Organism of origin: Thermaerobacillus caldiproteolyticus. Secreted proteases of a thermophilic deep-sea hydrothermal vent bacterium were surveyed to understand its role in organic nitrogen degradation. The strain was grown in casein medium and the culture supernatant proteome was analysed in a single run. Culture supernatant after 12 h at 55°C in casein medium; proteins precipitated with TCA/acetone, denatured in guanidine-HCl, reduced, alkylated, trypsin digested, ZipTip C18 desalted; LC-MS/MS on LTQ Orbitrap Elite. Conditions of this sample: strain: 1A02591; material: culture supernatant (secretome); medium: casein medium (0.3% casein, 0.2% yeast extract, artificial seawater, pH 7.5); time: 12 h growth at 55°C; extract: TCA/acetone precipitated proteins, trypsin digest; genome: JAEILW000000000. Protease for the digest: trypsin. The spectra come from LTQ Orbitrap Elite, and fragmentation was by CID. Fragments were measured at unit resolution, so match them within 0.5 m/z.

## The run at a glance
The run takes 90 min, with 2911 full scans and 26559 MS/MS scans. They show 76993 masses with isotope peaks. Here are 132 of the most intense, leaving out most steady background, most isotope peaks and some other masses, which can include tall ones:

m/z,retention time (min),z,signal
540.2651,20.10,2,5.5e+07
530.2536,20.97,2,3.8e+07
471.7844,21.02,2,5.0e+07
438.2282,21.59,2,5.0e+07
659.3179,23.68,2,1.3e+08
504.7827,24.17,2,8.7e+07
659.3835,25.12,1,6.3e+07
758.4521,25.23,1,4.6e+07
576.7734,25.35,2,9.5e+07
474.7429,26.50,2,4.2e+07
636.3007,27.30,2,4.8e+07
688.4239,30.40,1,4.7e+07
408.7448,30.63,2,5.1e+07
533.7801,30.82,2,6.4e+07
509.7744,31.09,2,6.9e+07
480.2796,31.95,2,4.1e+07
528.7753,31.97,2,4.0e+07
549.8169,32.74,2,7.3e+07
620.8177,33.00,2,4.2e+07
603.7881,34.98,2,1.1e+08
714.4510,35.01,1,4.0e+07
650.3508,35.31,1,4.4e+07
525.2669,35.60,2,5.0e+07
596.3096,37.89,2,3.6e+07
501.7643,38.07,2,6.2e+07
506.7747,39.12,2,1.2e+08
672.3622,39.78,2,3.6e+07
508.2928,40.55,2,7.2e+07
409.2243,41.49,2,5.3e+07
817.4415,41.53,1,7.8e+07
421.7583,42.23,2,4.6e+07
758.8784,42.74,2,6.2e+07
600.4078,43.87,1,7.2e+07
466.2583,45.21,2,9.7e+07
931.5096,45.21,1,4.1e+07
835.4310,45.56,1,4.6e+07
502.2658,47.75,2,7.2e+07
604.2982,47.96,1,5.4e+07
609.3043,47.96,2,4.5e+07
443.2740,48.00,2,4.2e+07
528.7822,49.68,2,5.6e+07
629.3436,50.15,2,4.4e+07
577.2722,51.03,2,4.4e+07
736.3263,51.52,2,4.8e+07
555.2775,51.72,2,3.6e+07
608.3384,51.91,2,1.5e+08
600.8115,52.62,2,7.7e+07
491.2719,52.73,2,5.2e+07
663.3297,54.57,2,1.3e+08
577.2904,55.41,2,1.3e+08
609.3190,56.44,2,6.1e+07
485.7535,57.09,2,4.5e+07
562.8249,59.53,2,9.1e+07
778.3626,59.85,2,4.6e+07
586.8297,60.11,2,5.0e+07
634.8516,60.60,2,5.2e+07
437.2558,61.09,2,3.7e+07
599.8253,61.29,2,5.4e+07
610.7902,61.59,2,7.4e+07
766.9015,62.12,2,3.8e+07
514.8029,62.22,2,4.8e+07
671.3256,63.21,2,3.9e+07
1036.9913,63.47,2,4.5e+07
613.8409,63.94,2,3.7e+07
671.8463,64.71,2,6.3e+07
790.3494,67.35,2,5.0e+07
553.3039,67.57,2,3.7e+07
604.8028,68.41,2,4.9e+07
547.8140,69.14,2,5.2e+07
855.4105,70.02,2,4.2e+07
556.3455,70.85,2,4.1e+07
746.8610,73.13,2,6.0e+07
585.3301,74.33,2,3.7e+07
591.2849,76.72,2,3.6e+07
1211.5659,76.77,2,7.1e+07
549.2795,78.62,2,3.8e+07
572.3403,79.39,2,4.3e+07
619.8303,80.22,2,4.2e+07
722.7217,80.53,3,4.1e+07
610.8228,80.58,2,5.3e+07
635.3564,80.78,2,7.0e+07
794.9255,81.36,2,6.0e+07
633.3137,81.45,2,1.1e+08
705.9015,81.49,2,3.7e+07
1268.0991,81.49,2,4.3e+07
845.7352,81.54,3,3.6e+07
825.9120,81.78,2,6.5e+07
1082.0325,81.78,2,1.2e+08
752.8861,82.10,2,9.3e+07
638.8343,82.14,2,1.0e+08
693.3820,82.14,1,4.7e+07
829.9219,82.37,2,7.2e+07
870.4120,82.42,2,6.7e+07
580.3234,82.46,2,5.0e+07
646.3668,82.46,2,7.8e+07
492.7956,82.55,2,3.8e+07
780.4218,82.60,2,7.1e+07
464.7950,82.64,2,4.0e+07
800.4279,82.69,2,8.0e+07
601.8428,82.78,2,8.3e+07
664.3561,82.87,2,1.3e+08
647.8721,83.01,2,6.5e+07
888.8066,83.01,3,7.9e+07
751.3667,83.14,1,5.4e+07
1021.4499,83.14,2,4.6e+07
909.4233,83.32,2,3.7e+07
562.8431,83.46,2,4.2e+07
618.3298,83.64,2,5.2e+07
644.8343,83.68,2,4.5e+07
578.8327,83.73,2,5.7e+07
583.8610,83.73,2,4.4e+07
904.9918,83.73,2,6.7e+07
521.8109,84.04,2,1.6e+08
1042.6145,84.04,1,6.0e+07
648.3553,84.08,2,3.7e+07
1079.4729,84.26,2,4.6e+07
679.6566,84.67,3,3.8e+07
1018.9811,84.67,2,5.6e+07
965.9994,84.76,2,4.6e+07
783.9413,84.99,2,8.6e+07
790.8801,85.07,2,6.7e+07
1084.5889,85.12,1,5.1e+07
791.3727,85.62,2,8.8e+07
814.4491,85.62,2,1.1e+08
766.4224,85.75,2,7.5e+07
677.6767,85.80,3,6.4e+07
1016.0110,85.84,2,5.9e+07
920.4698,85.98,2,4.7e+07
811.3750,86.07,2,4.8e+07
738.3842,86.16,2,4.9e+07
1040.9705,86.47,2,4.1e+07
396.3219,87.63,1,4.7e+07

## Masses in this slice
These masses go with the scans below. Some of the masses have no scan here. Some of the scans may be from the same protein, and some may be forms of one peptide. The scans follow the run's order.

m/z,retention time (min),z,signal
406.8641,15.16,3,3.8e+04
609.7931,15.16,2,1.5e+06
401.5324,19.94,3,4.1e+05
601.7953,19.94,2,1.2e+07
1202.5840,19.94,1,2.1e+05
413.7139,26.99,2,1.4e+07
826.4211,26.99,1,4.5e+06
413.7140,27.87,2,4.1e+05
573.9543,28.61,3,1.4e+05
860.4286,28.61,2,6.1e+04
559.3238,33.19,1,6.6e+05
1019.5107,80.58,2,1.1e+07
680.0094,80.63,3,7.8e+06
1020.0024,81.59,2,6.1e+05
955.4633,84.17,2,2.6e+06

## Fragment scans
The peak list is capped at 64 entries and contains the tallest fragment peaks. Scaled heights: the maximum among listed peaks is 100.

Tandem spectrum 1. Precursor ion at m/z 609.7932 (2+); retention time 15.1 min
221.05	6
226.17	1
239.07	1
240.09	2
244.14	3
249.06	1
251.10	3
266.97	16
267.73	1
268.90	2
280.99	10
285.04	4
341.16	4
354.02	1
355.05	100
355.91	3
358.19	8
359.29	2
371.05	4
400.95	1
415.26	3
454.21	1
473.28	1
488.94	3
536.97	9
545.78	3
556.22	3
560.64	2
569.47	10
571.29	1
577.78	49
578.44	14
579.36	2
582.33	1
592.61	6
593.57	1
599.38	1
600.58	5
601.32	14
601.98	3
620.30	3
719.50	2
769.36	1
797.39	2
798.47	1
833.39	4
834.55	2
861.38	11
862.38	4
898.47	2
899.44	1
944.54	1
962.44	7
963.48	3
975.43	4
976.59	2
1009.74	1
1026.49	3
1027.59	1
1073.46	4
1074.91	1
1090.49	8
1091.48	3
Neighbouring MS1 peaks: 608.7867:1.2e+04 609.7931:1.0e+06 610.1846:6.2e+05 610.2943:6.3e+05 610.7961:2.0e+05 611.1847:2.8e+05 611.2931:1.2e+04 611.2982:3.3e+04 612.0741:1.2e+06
Possible sequences:
* KQENVM[Oxidation]DNPK | 99%
Source protein: Peptide/nickel transport system substrate-binding protein (HNR31_003217, A0A7W0C114, Thermaerobacillus caldiproteolyticus)
Peak annotations: 861.38: b7 | 536.97: b9^2 or y9-18^2 | 358.19: y3 or a3 | 1090.49: y9 | 962.44: y8 | 975.43: b8 | 862.38: b7 isotope | 1073.46: y9-17 | 341.16: y3-17 | 963.48: y8 isotope | 244.14: y2 | 545.78: y9^2 | 620.30: y5 | 1091.48: y9 isotope | 976.59: b8 isotope | 473.28: y4

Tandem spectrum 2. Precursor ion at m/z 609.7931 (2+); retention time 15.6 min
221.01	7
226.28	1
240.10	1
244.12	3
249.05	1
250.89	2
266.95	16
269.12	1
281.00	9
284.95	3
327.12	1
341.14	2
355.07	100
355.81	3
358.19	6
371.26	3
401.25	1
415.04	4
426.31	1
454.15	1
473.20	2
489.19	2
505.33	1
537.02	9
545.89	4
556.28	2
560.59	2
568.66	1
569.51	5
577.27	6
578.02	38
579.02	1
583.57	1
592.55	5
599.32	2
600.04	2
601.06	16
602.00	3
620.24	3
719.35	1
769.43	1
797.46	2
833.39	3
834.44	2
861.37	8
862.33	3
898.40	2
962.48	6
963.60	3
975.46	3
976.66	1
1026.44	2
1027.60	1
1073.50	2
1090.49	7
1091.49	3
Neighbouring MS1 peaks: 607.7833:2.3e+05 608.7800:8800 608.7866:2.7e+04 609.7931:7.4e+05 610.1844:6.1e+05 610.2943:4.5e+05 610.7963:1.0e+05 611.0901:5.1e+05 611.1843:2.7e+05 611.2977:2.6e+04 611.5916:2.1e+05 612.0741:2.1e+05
Same precursor as scan 1. Shared peaks include that scan's b7, b8, y2, y4, y5, y8, y9 and y9^2.
Possible sequences:
* KQENVM[Oxidation]DNPK | 99%
Source protein: Peptide/nickel transport system substrate-binding protein (HNR31_003217, A0A7W0C114, Thermaerobacillus caldiproteolyticus)
Peak annotations: 601.06: precursor-18^2 | 537.02: b9^2 or y9-18^2 | 861.37: b7 | 1090.49: y9 | 962.48: y8 | 545.89: y9^2 | 975.46: b8 | 1091.49: y9 isotope | 620.24: y5 | 963.60: y8 isotope | 862.33: b7 isotope | 244.12: y2 | 1073.50: y9-17 | 599.32: b5 | 473.20: y4

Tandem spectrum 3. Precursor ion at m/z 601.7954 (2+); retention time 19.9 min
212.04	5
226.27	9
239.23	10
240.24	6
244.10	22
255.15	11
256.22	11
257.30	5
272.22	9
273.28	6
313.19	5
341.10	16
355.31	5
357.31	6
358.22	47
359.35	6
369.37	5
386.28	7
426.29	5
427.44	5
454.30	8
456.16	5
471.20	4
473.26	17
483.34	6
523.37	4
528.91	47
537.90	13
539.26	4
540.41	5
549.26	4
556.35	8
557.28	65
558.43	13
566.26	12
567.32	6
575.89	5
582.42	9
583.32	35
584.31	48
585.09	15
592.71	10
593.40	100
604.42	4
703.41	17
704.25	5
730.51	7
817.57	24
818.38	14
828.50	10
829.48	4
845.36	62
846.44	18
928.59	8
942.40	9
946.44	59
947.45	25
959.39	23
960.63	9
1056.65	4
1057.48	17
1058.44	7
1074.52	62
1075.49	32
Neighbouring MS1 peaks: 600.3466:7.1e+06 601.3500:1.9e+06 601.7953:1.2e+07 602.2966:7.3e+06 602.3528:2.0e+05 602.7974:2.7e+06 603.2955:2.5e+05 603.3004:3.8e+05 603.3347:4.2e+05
Compared with scan 2, the neutral mass is about 16.00 Da lighter. Shared peaks include scan 2's y2 and y4. Moved by the same mass: scan 2's b7 to 845.36, b8 to 959.39, y5 to 604.42, y8 to 946.44, y9 to 1074.52.
Possible sequences:
* KQENVMDNPK | 99%
Source protein: Peptide/nickel transport system substrate-binding protein (HNR31_003217, A0A7W0C114, Thermaerobacillus caldiproteolyticus)
Peak annotations: 845.36: b7 | 1074.52: y9 | 946.44: y8 | 528.91: b9^2 or y9-18^2 | 358.22: y3 or a3 | 1075.49: y9 isotope | 947.45: y8 isotope | 959.39: b8 | 244.10: y2 | 846.44: b7 isotope | 1057.48: y9-17 | 473.26: y4 | 703.41: y6 | 341.10: y3-17 | 537.90: y9^2 | 239.23: b2-18 | 592.71: precursor-18^2 | 942.40: b8-17 | 730.51: b6 | 1058.44: y9-17 isotope | 386.28: b3 | 483.34: b4-17 | 704.25: y6 isotope | 456.16: y4-17 | 604.42: y5

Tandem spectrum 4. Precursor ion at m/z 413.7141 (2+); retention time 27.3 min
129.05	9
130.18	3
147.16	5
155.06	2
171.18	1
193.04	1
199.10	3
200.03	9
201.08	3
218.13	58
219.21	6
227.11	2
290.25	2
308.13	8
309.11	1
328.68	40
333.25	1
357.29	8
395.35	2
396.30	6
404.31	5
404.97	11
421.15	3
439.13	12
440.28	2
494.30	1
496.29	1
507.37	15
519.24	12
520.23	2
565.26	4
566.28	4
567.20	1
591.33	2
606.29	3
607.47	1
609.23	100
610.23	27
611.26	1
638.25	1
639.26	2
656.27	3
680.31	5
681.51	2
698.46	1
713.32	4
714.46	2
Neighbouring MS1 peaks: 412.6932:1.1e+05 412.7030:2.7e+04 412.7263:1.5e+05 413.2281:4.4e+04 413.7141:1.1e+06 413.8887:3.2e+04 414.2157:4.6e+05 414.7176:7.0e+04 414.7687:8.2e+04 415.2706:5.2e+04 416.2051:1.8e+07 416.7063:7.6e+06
Possible sequences:
* LGHWDAK | 99%
Source protein: Peptide/nickel transport system substrate-binding protein (HNR31_003217, A0A7W0C114, Thermaerobacillus caldiproteolyticus)
Peak annotations: 609.23: b5 | 218.13: y2 | 328.68: y5^2 | 610.23: b5 isotope | 519.24: y4 | 404.97: precursor-18^2 | 200.03: y2-18 | 129.05: y1-18 | 308.13: b3 | 357.29: y6^2 | 680.31: b6 | 147.16: y1 | 713.32: y6 | 656.27: y5 | 591.33: b5-18 | 681.51: b6 isotope | 639.26: y5-17 | 520.23: y4 isotope | 714.46: y6 isotope

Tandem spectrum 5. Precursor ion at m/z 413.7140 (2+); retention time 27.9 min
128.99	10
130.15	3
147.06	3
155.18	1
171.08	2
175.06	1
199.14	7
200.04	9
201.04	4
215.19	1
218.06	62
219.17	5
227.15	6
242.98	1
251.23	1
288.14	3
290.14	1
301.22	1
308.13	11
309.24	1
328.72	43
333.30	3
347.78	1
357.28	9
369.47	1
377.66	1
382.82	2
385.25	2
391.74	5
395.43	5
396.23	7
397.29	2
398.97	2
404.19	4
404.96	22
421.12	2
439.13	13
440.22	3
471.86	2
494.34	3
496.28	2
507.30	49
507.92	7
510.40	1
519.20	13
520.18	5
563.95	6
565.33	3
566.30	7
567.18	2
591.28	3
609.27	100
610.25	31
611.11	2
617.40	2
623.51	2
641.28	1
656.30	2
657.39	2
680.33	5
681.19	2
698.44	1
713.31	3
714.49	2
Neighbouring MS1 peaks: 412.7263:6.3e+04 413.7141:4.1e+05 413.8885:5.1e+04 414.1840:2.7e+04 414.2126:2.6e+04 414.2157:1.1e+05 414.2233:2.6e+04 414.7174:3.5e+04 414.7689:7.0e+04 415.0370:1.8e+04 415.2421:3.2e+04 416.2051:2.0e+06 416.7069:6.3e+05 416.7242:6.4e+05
Same precursor as scan 4. Shared peaks include scan 4's b6, y1, y2, y4, y5, y5^2, y6 and y6^2.
Possible sequences:
* LGHWDAK | 99%
Source protein: Peptide/nickel transport system substrate-binding protein (HNR31_003217, A0A7W0C114, Thermaerobacillus caldiproteolyticus)
Peak annotations: 609.27: b5 | 218.06: y2 | 328.72: y5^2 | 610.25: b5 isotope | 404.96: precursor-18^2 | 519.20: y4 | 308.13: b3 | 128.99: y1-18 | 357.28: y6^2 | 200.04: y2-18 | 520.18: y4 isotope | 680.33: b6 | 147.06: y1 | 591.28: b5-18 | 713.31: y6 | 494.34: b4 | 656.30: y5 | 681.19: b6 isotope | 714.49: y6 isotope

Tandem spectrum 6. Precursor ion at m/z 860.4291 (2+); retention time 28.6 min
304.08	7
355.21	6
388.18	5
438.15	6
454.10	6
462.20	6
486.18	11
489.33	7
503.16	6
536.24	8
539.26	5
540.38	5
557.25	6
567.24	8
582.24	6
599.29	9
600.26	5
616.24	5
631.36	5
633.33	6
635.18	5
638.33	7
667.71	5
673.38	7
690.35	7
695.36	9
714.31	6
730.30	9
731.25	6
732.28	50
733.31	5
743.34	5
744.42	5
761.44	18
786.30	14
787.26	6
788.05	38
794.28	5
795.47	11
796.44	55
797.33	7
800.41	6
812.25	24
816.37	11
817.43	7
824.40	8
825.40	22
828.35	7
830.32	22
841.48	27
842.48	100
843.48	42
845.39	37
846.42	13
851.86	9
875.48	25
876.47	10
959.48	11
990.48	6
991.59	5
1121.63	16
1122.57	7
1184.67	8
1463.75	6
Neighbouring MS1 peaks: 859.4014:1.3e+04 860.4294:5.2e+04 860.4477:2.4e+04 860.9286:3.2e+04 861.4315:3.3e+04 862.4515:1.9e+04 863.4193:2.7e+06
Relative to scan 3, the neutral mass is about 517.27 Da heavier. Recurring here: scan 3's b6, b7 and b8. Shifted by that mass, divided by the ion's charge: scan 3's y2 to 761.44 (y6 here), y4 to 990.48 (y8 here), y5 to 1121.63 (y9 here), y8 to 1463.75 (y12 here), y9^2 to 796.44 (y13^2 here).
Possible sequences:
* KQENVMDNPKFQNK | 99%
Source protein: Peptide/nickel transport system substrate-binding protein (HNR31_003217, A0A7W0C114, Thermaerobacillus caldiproteolyticus)
Peak annotations: 796.44: y13^2 | 732.28: y12^2 | 845.39: b7 | 875.48: y7 | 761.44: y6 | 1121.63: y9 | 846.42: b7 isotope | 959.48: b8 | 876.47: y7 isotope | 730.30: b6 | 599.29: b5 | 536.24: y4 | 1184.67: b10 | 1122.57: y9 isotope | 828.35: b7-17 | 438.15: y7^2 | 1463.75: y12 | 990.48: y8 | 582.24: b5-17 | 731.25: b6 isotope | 744.42: y6-17 | 743.34: y6-18 | 991.59: y8 isotope

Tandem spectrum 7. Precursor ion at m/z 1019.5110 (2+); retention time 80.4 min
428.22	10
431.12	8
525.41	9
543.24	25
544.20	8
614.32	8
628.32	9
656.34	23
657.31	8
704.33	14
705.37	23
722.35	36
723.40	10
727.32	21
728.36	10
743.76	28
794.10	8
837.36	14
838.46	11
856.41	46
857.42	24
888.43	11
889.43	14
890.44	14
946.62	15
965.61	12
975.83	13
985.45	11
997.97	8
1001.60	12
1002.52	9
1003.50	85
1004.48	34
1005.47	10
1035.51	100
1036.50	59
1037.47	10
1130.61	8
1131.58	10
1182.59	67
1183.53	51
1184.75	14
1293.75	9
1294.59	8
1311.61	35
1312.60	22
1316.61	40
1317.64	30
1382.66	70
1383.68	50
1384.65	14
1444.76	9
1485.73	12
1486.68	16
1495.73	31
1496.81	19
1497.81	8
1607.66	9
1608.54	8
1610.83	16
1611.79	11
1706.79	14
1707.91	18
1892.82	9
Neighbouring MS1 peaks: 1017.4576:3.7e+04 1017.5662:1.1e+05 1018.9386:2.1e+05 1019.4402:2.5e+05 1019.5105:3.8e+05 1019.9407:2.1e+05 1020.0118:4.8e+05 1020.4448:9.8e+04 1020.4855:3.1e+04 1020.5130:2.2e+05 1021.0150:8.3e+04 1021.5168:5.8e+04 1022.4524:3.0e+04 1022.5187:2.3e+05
Possible sequences:
* KGEIDIAEFPTDQYVNAK | 99%
Source protein: Peptide/nickel transport system substrate-binding protein (HNR31_003217, A0A7W0C114, Thermaerobacillus caldiproteolyticus)
Peak annotations: 1035.51: y9 | 1003.50: b9 | 1382.66: y12 | 1182.59: y10 | 1036.50: y9 isotope | 1183.53: y10 isotope | 1383.68: y12 isotope | 856.41: b8 | 1316.61: b12 | 722.35: y6 | 1311.61: y11 | 1004.48: b9 isotope | 1495.73: y13 | 1317.64: b12 isotope | 543.24: b5 | 857.42: b8 isotope | 705.37: y6-17 | 656.34: b6 | 1312.60: y11 isotope | 727.32: b7 | 1496.81: y13 isotope | 1707.91: b15 isotope | 1610.83: y14 | 946.62: b17^2 or y17-18^2 | 1706.79: b15 | 704.33: y6-18 | 837.36: y7 | 1611.79: y14 isotope | 985.45: b9-18 | 728.36: b7 isotope | 723.40: y6 isotope | 428.22: b4 | 1444.76: b13 | 1607.66: b14 | 628.32: a6 | 1892.82: y17-17 | 544.20: b5 isotope | 657.31: b6 isotope | 1608.54: b14 isotope | 431.12: y4

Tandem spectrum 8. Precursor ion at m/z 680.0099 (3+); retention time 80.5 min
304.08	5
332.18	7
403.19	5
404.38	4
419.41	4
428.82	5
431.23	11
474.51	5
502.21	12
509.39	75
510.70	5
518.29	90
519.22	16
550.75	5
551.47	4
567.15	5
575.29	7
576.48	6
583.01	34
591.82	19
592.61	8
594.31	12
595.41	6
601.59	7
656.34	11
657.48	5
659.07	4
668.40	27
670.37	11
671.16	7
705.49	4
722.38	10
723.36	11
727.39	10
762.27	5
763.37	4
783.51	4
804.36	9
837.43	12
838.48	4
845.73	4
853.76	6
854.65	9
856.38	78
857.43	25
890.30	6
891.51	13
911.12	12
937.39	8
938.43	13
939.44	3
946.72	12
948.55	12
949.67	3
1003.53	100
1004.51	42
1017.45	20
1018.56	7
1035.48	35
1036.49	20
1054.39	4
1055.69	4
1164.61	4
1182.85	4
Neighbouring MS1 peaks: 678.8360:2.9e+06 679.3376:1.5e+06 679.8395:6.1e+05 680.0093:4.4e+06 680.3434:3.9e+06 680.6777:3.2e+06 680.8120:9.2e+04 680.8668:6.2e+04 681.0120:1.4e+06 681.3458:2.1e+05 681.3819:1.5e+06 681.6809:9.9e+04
Same neutral mass as scan 7, at another charge and at about the same time. The peaks in common include scan 7's b7, b8, b9, y4, y6, y7 and y9.
Possible sequences:
* KGEIDIAEFPTDQYVNAK | 99%
Source protein: Peptide/nickel transport system substrate-binding protein (HNR31_003217, A0A7W0C114, Thermaerobacillus caldiproteolyticus)
Peak annotations: 1003.53: b9 | 518.29: y9^2 | 856.38: b8 | 509.39: y9-18^2 | 1004.51: b9 isotope | 1035.48: y9 | 583.01: y10-18^2 | 857.43: b8 isotope | 1017.45: y9-18 | 1036.49: y9 isotope | 591.82: y10^2 | 938.43: y8 | 502.21: b9^2 | 594.31: y5 | 911.12: b16^2 | 837.43: y7 | 946.72: b17^2 or y17-18^2 | 431.23: y4 | 656.34: b6 or y11^2 | 727.39: b7 | 722.38: y6 | 804.36: b14^2 | 332.18: y3 | 1018.56: y9-18 isotope | 595.41: y5 isotope | 428.82: b8^2 | 550.75: b10^2 | 939.44: y8 isotope

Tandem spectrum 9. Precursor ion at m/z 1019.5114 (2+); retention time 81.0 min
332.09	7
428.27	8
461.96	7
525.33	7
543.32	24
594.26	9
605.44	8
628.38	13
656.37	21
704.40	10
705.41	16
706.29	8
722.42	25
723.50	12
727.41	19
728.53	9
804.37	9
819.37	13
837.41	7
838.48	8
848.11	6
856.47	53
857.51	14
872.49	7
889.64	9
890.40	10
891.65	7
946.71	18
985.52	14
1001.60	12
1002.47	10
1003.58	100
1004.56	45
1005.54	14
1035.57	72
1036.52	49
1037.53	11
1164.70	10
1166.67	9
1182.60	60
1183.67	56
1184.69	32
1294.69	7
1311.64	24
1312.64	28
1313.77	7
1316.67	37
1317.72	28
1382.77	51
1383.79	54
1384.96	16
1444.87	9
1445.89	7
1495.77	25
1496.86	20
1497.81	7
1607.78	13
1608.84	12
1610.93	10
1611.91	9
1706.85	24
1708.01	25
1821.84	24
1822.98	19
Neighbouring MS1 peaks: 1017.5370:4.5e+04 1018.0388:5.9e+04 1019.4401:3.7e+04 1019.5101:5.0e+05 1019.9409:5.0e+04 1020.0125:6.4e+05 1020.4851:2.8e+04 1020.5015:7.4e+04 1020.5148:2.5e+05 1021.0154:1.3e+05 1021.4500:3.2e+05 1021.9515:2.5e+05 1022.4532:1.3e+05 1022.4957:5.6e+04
The same neutral mass as scan 8, in a different charge state and at about the same time. The peaks in common include scan 8's b8, b9, b14^2, y3, y5, y6, y7 and y9.
Possible sequences:
* KGEIDIAEFPTDQYVNAK | 99%
Source protein: Peptide/nickel transport system substrate-binding protein (HNR31_003217, A0A7W0C114, Thermaerobacillus caldiproteolyticus)
Peak annotations: 1003.58: b9 | 1035.57: y9 | 1182.60: y10 | 1183.67: y10 isotope | 1383.79: y12 isotope | 856.47: b8 | 1382.77: y12 | 1036.52: y9 isotope | 1004.56: b9 isotope | 1316.67: b12 | 1317.72: b12 isotope | 722.42: y6 | 1495.77: y13 | 1708.01: b15 isotope | 1706.85: b15 | 543.32: b5 | 1311.64: y11 | 656.37: b6 | 1496.86: y13 isotope | 727.41: b7 | 946.71: b17^2 or y17-18^2 | 705.41: y6-17 | 985.52: b9-18 | 857.51: b8 isotope | 819.37: y7-18 | 628.38: a6 | 1607.78: b14 | 723.50: y6 isotope | 1608.84: b14 isotope | 1610.93: y14 | 704.40: y6-18 | 594.26: y5 | 1444.87: b13 | 804.37: b14^2 | 1611.91: y14 isotope | 728.53: b7 isotope | 706.29: y6-17 isotope | 428.27: b4 | 838.48: b8-18 | 1445.89: b13 isotope | 837.41: y7 | 525.33: b5-18 | 1294.69: y11-17 | 332.09: y3

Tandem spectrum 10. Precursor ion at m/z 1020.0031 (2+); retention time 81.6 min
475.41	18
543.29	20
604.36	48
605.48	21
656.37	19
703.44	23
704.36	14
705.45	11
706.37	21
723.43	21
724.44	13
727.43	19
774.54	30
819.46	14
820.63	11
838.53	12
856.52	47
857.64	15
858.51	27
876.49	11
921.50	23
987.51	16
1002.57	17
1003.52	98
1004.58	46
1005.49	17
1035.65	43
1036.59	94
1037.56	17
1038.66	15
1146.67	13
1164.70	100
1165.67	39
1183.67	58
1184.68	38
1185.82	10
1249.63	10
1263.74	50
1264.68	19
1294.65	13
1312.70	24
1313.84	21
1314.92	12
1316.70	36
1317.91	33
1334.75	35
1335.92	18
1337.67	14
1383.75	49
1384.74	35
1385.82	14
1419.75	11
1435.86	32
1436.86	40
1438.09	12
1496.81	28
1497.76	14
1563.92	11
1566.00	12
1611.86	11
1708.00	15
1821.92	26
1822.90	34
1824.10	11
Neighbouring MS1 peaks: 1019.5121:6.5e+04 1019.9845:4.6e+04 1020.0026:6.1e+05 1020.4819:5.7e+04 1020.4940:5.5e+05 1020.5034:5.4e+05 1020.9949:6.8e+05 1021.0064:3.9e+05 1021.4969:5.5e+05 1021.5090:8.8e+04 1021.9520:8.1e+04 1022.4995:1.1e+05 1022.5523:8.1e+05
Relative to scan 9, the neutral mass is about 0.98 Da heavier. Shared peaks include that scan's b5, b6, b7, b8, b9 and b12.
Possible sequences:
* KGEIDIAEFPTDQYVN[Deamidated]AK | 80%
* KGEIDIAEFPTDQ[Deamidated]YVNAK | 10%
Same sequence; the site is what is uncertain.
Source protein: Peptide/nickel transport system substrate-binding protein (HNR31_003217, A0A7W0C114, Thermaerobacillus caldiproteolyticus)
Peak annotations, assuming the first: 1003.52: b9 | 1036.59: y9 | 1183.67: y10 | 1383.75: y12 | 856.52: b8 | 1004.58: b9 isotope | 1184.68: y10 isotope | 1316.70: b12 | 1384.74: y12 isotope | 1822.90: b16 isotope | 1496.81: y13 | 1821.92: b16 | 1312.70: y11 | 921.50: y8-18 | 706.37: y6-17 | 1313.84: y11 isotope | 723.43: y6 | 543.29: b5 | 656.37: b6 | 727.43: b7 | 1037.56: y9 isotope | 857.64: b8 isotope | 1497.76: y13 isotope | 1294.65: y11-18 | 838.53: b8-18 or y7 | 1611.86: y14

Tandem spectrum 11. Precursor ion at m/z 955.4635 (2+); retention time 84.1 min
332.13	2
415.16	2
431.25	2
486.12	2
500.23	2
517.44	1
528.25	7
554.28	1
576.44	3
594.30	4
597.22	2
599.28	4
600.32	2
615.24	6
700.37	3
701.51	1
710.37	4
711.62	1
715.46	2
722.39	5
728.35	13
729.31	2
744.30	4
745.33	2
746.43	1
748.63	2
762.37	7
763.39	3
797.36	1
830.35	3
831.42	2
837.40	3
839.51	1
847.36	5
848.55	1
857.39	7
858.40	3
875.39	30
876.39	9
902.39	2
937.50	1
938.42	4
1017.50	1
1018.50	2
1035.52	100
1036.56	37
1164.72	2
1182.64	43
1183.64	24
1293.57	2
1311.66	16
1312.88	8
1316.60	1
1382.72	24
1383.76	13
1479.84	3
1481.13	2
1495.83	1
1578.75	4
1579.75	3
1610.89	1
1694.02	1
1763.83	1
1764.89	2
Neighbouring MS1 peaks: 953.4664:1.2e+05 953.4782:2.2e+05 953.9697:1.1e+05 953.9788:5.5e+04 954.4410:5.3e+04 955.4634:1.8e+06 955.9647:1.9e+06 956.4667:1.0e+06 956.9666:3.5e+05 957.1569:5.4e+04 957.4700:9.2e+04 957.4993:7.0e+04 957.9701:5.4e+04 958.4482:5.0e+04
Against scan 7, this peptide measures about 128.10 Da lighter. Recurring here: scan 7's y4, y6, y7, y9, y10, y11 and y12. Shifted by that mass: that scan's b5 to 415.16 (b4 here), b6 to 528.25 (b5 here), b7 to 599.28 (b6 here), b8 to 728.35 (b7 here), b9 to 875.39 (b8 here).
Possible sequences:
* GEIDIAEFPTDQYVNAK | 99%
Source protein: Peptide/nickel transport system substrate-binding protein (HNR31_003217, A0A7W0C114, Thermaerobacillus caldiproteolyticus)
Peak annotations: 1035.52: y9 | 1182.64: y10 | 1036.56: y9 isotope | 875.39: b8 | 1183.64: y10 isotope | 1382.72: y12 | 1311.66: y11 | 728.35: b7 | 1383.76: y12 isotope | 876.39: b8 isotope | 528.25: b5 | 857.39: b8-18 | 722.39: y6 | 847.36: a8 | 710.37: b7-18 | 938.42: y8 | 599.28: b6 | 1578.75: b14 | 594.30: y5 | 1579.75: b14 isotope | 837.40: y7 | 700.37: a7 | 1479.84: b13 | 576.44: y5-18 | 500.23: a5 | 1018.50: y9-17 | 332.13: y3 | 431.25: y4 | 729.31: b7 isotope | 1293.57: y11-18 | 415.16: b4 | 600.32: b6 isotope | 1017.50: y9-18 | 1316.60: b12 | 1763.83: b16

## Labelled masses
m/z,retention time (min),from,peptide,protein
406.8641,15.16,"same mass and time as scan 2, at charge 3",KQENVM[Oxidation]DNPK,Peptide/nickel transport system substrate-binding protein (A0A7W0C114)
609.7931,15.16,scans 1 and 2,KQENVM[Oxidation]DNPK,Peptide/nickel transport system substrate-binding protein (A0A7W0C114)
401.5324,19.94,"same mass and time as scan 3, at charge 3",KQENVMDNPK,Peptide/nickel transport system substrate-binding protein (A0A7W0C114)
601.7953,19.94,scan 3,KQENVMDNPK,Peptide/nickel transport system substrate-binding protein (A0A7W0C114)
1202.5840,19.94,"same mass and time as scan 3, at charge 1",KQENVMDNPK,Peptide/nickel transport system substrate-binding protein (A0A7W0C114)
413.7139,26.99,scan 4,LGHWDAK,Peptide/nickel transport system substrate-binding protein (A0A7W0C114)
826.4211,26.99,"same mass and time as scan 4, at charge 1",LGHWDAK,Peptide/nickel transport system substrate-binding protein (A0A7W0C114)
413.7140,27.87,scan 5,LGHWDAK,Peptide/nickel transport system substrate-binding protein (A0A7W0C114)
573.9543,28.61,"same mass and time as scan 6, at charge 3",KQENVMDNPKFQNK,Peptide/nickel transport system substrate-binding protein (A0A7W0C114)
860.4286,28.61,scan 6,KQENVMDNPKFQNK,Peptide/nickel transport system substrate-binding protein (A0A7W0C114)
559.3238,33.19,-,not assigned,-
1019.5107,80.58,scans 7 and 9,KGEIDIAEFPTDQYVNAK,Peptide/nickel transport system substrate-binding protein (A0A7W0C114)
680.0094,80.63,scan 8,KGEIDIAEFPTDQYVNAK,Peptide/nickel transport system substrate-binding protein (A0A7W0C114)
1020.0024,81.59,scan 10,KGEIDIAEFPTDQYVN[Deamidated]AK (site uncertain),Peptide/nickel transport system substrate-binding protein (A0A7W0C114)
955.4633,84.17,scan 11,GEIDIAEFPTDQYVNAK,Peptide/nickel transport system substrate-binding protein (A0A7W0C114)

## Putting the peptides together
- Scans 1, 2, 3, 4, 5, 6, 7, 8, 9, 10 and 11: 5 peptides of Peptide/nickel transport system substrate-binding protein (HNR31_003217, A0A7W0C114, Thermaerobacillus caldiproteolyticus). These scans cover residues 291-308 and 330-350 of its 597 residues.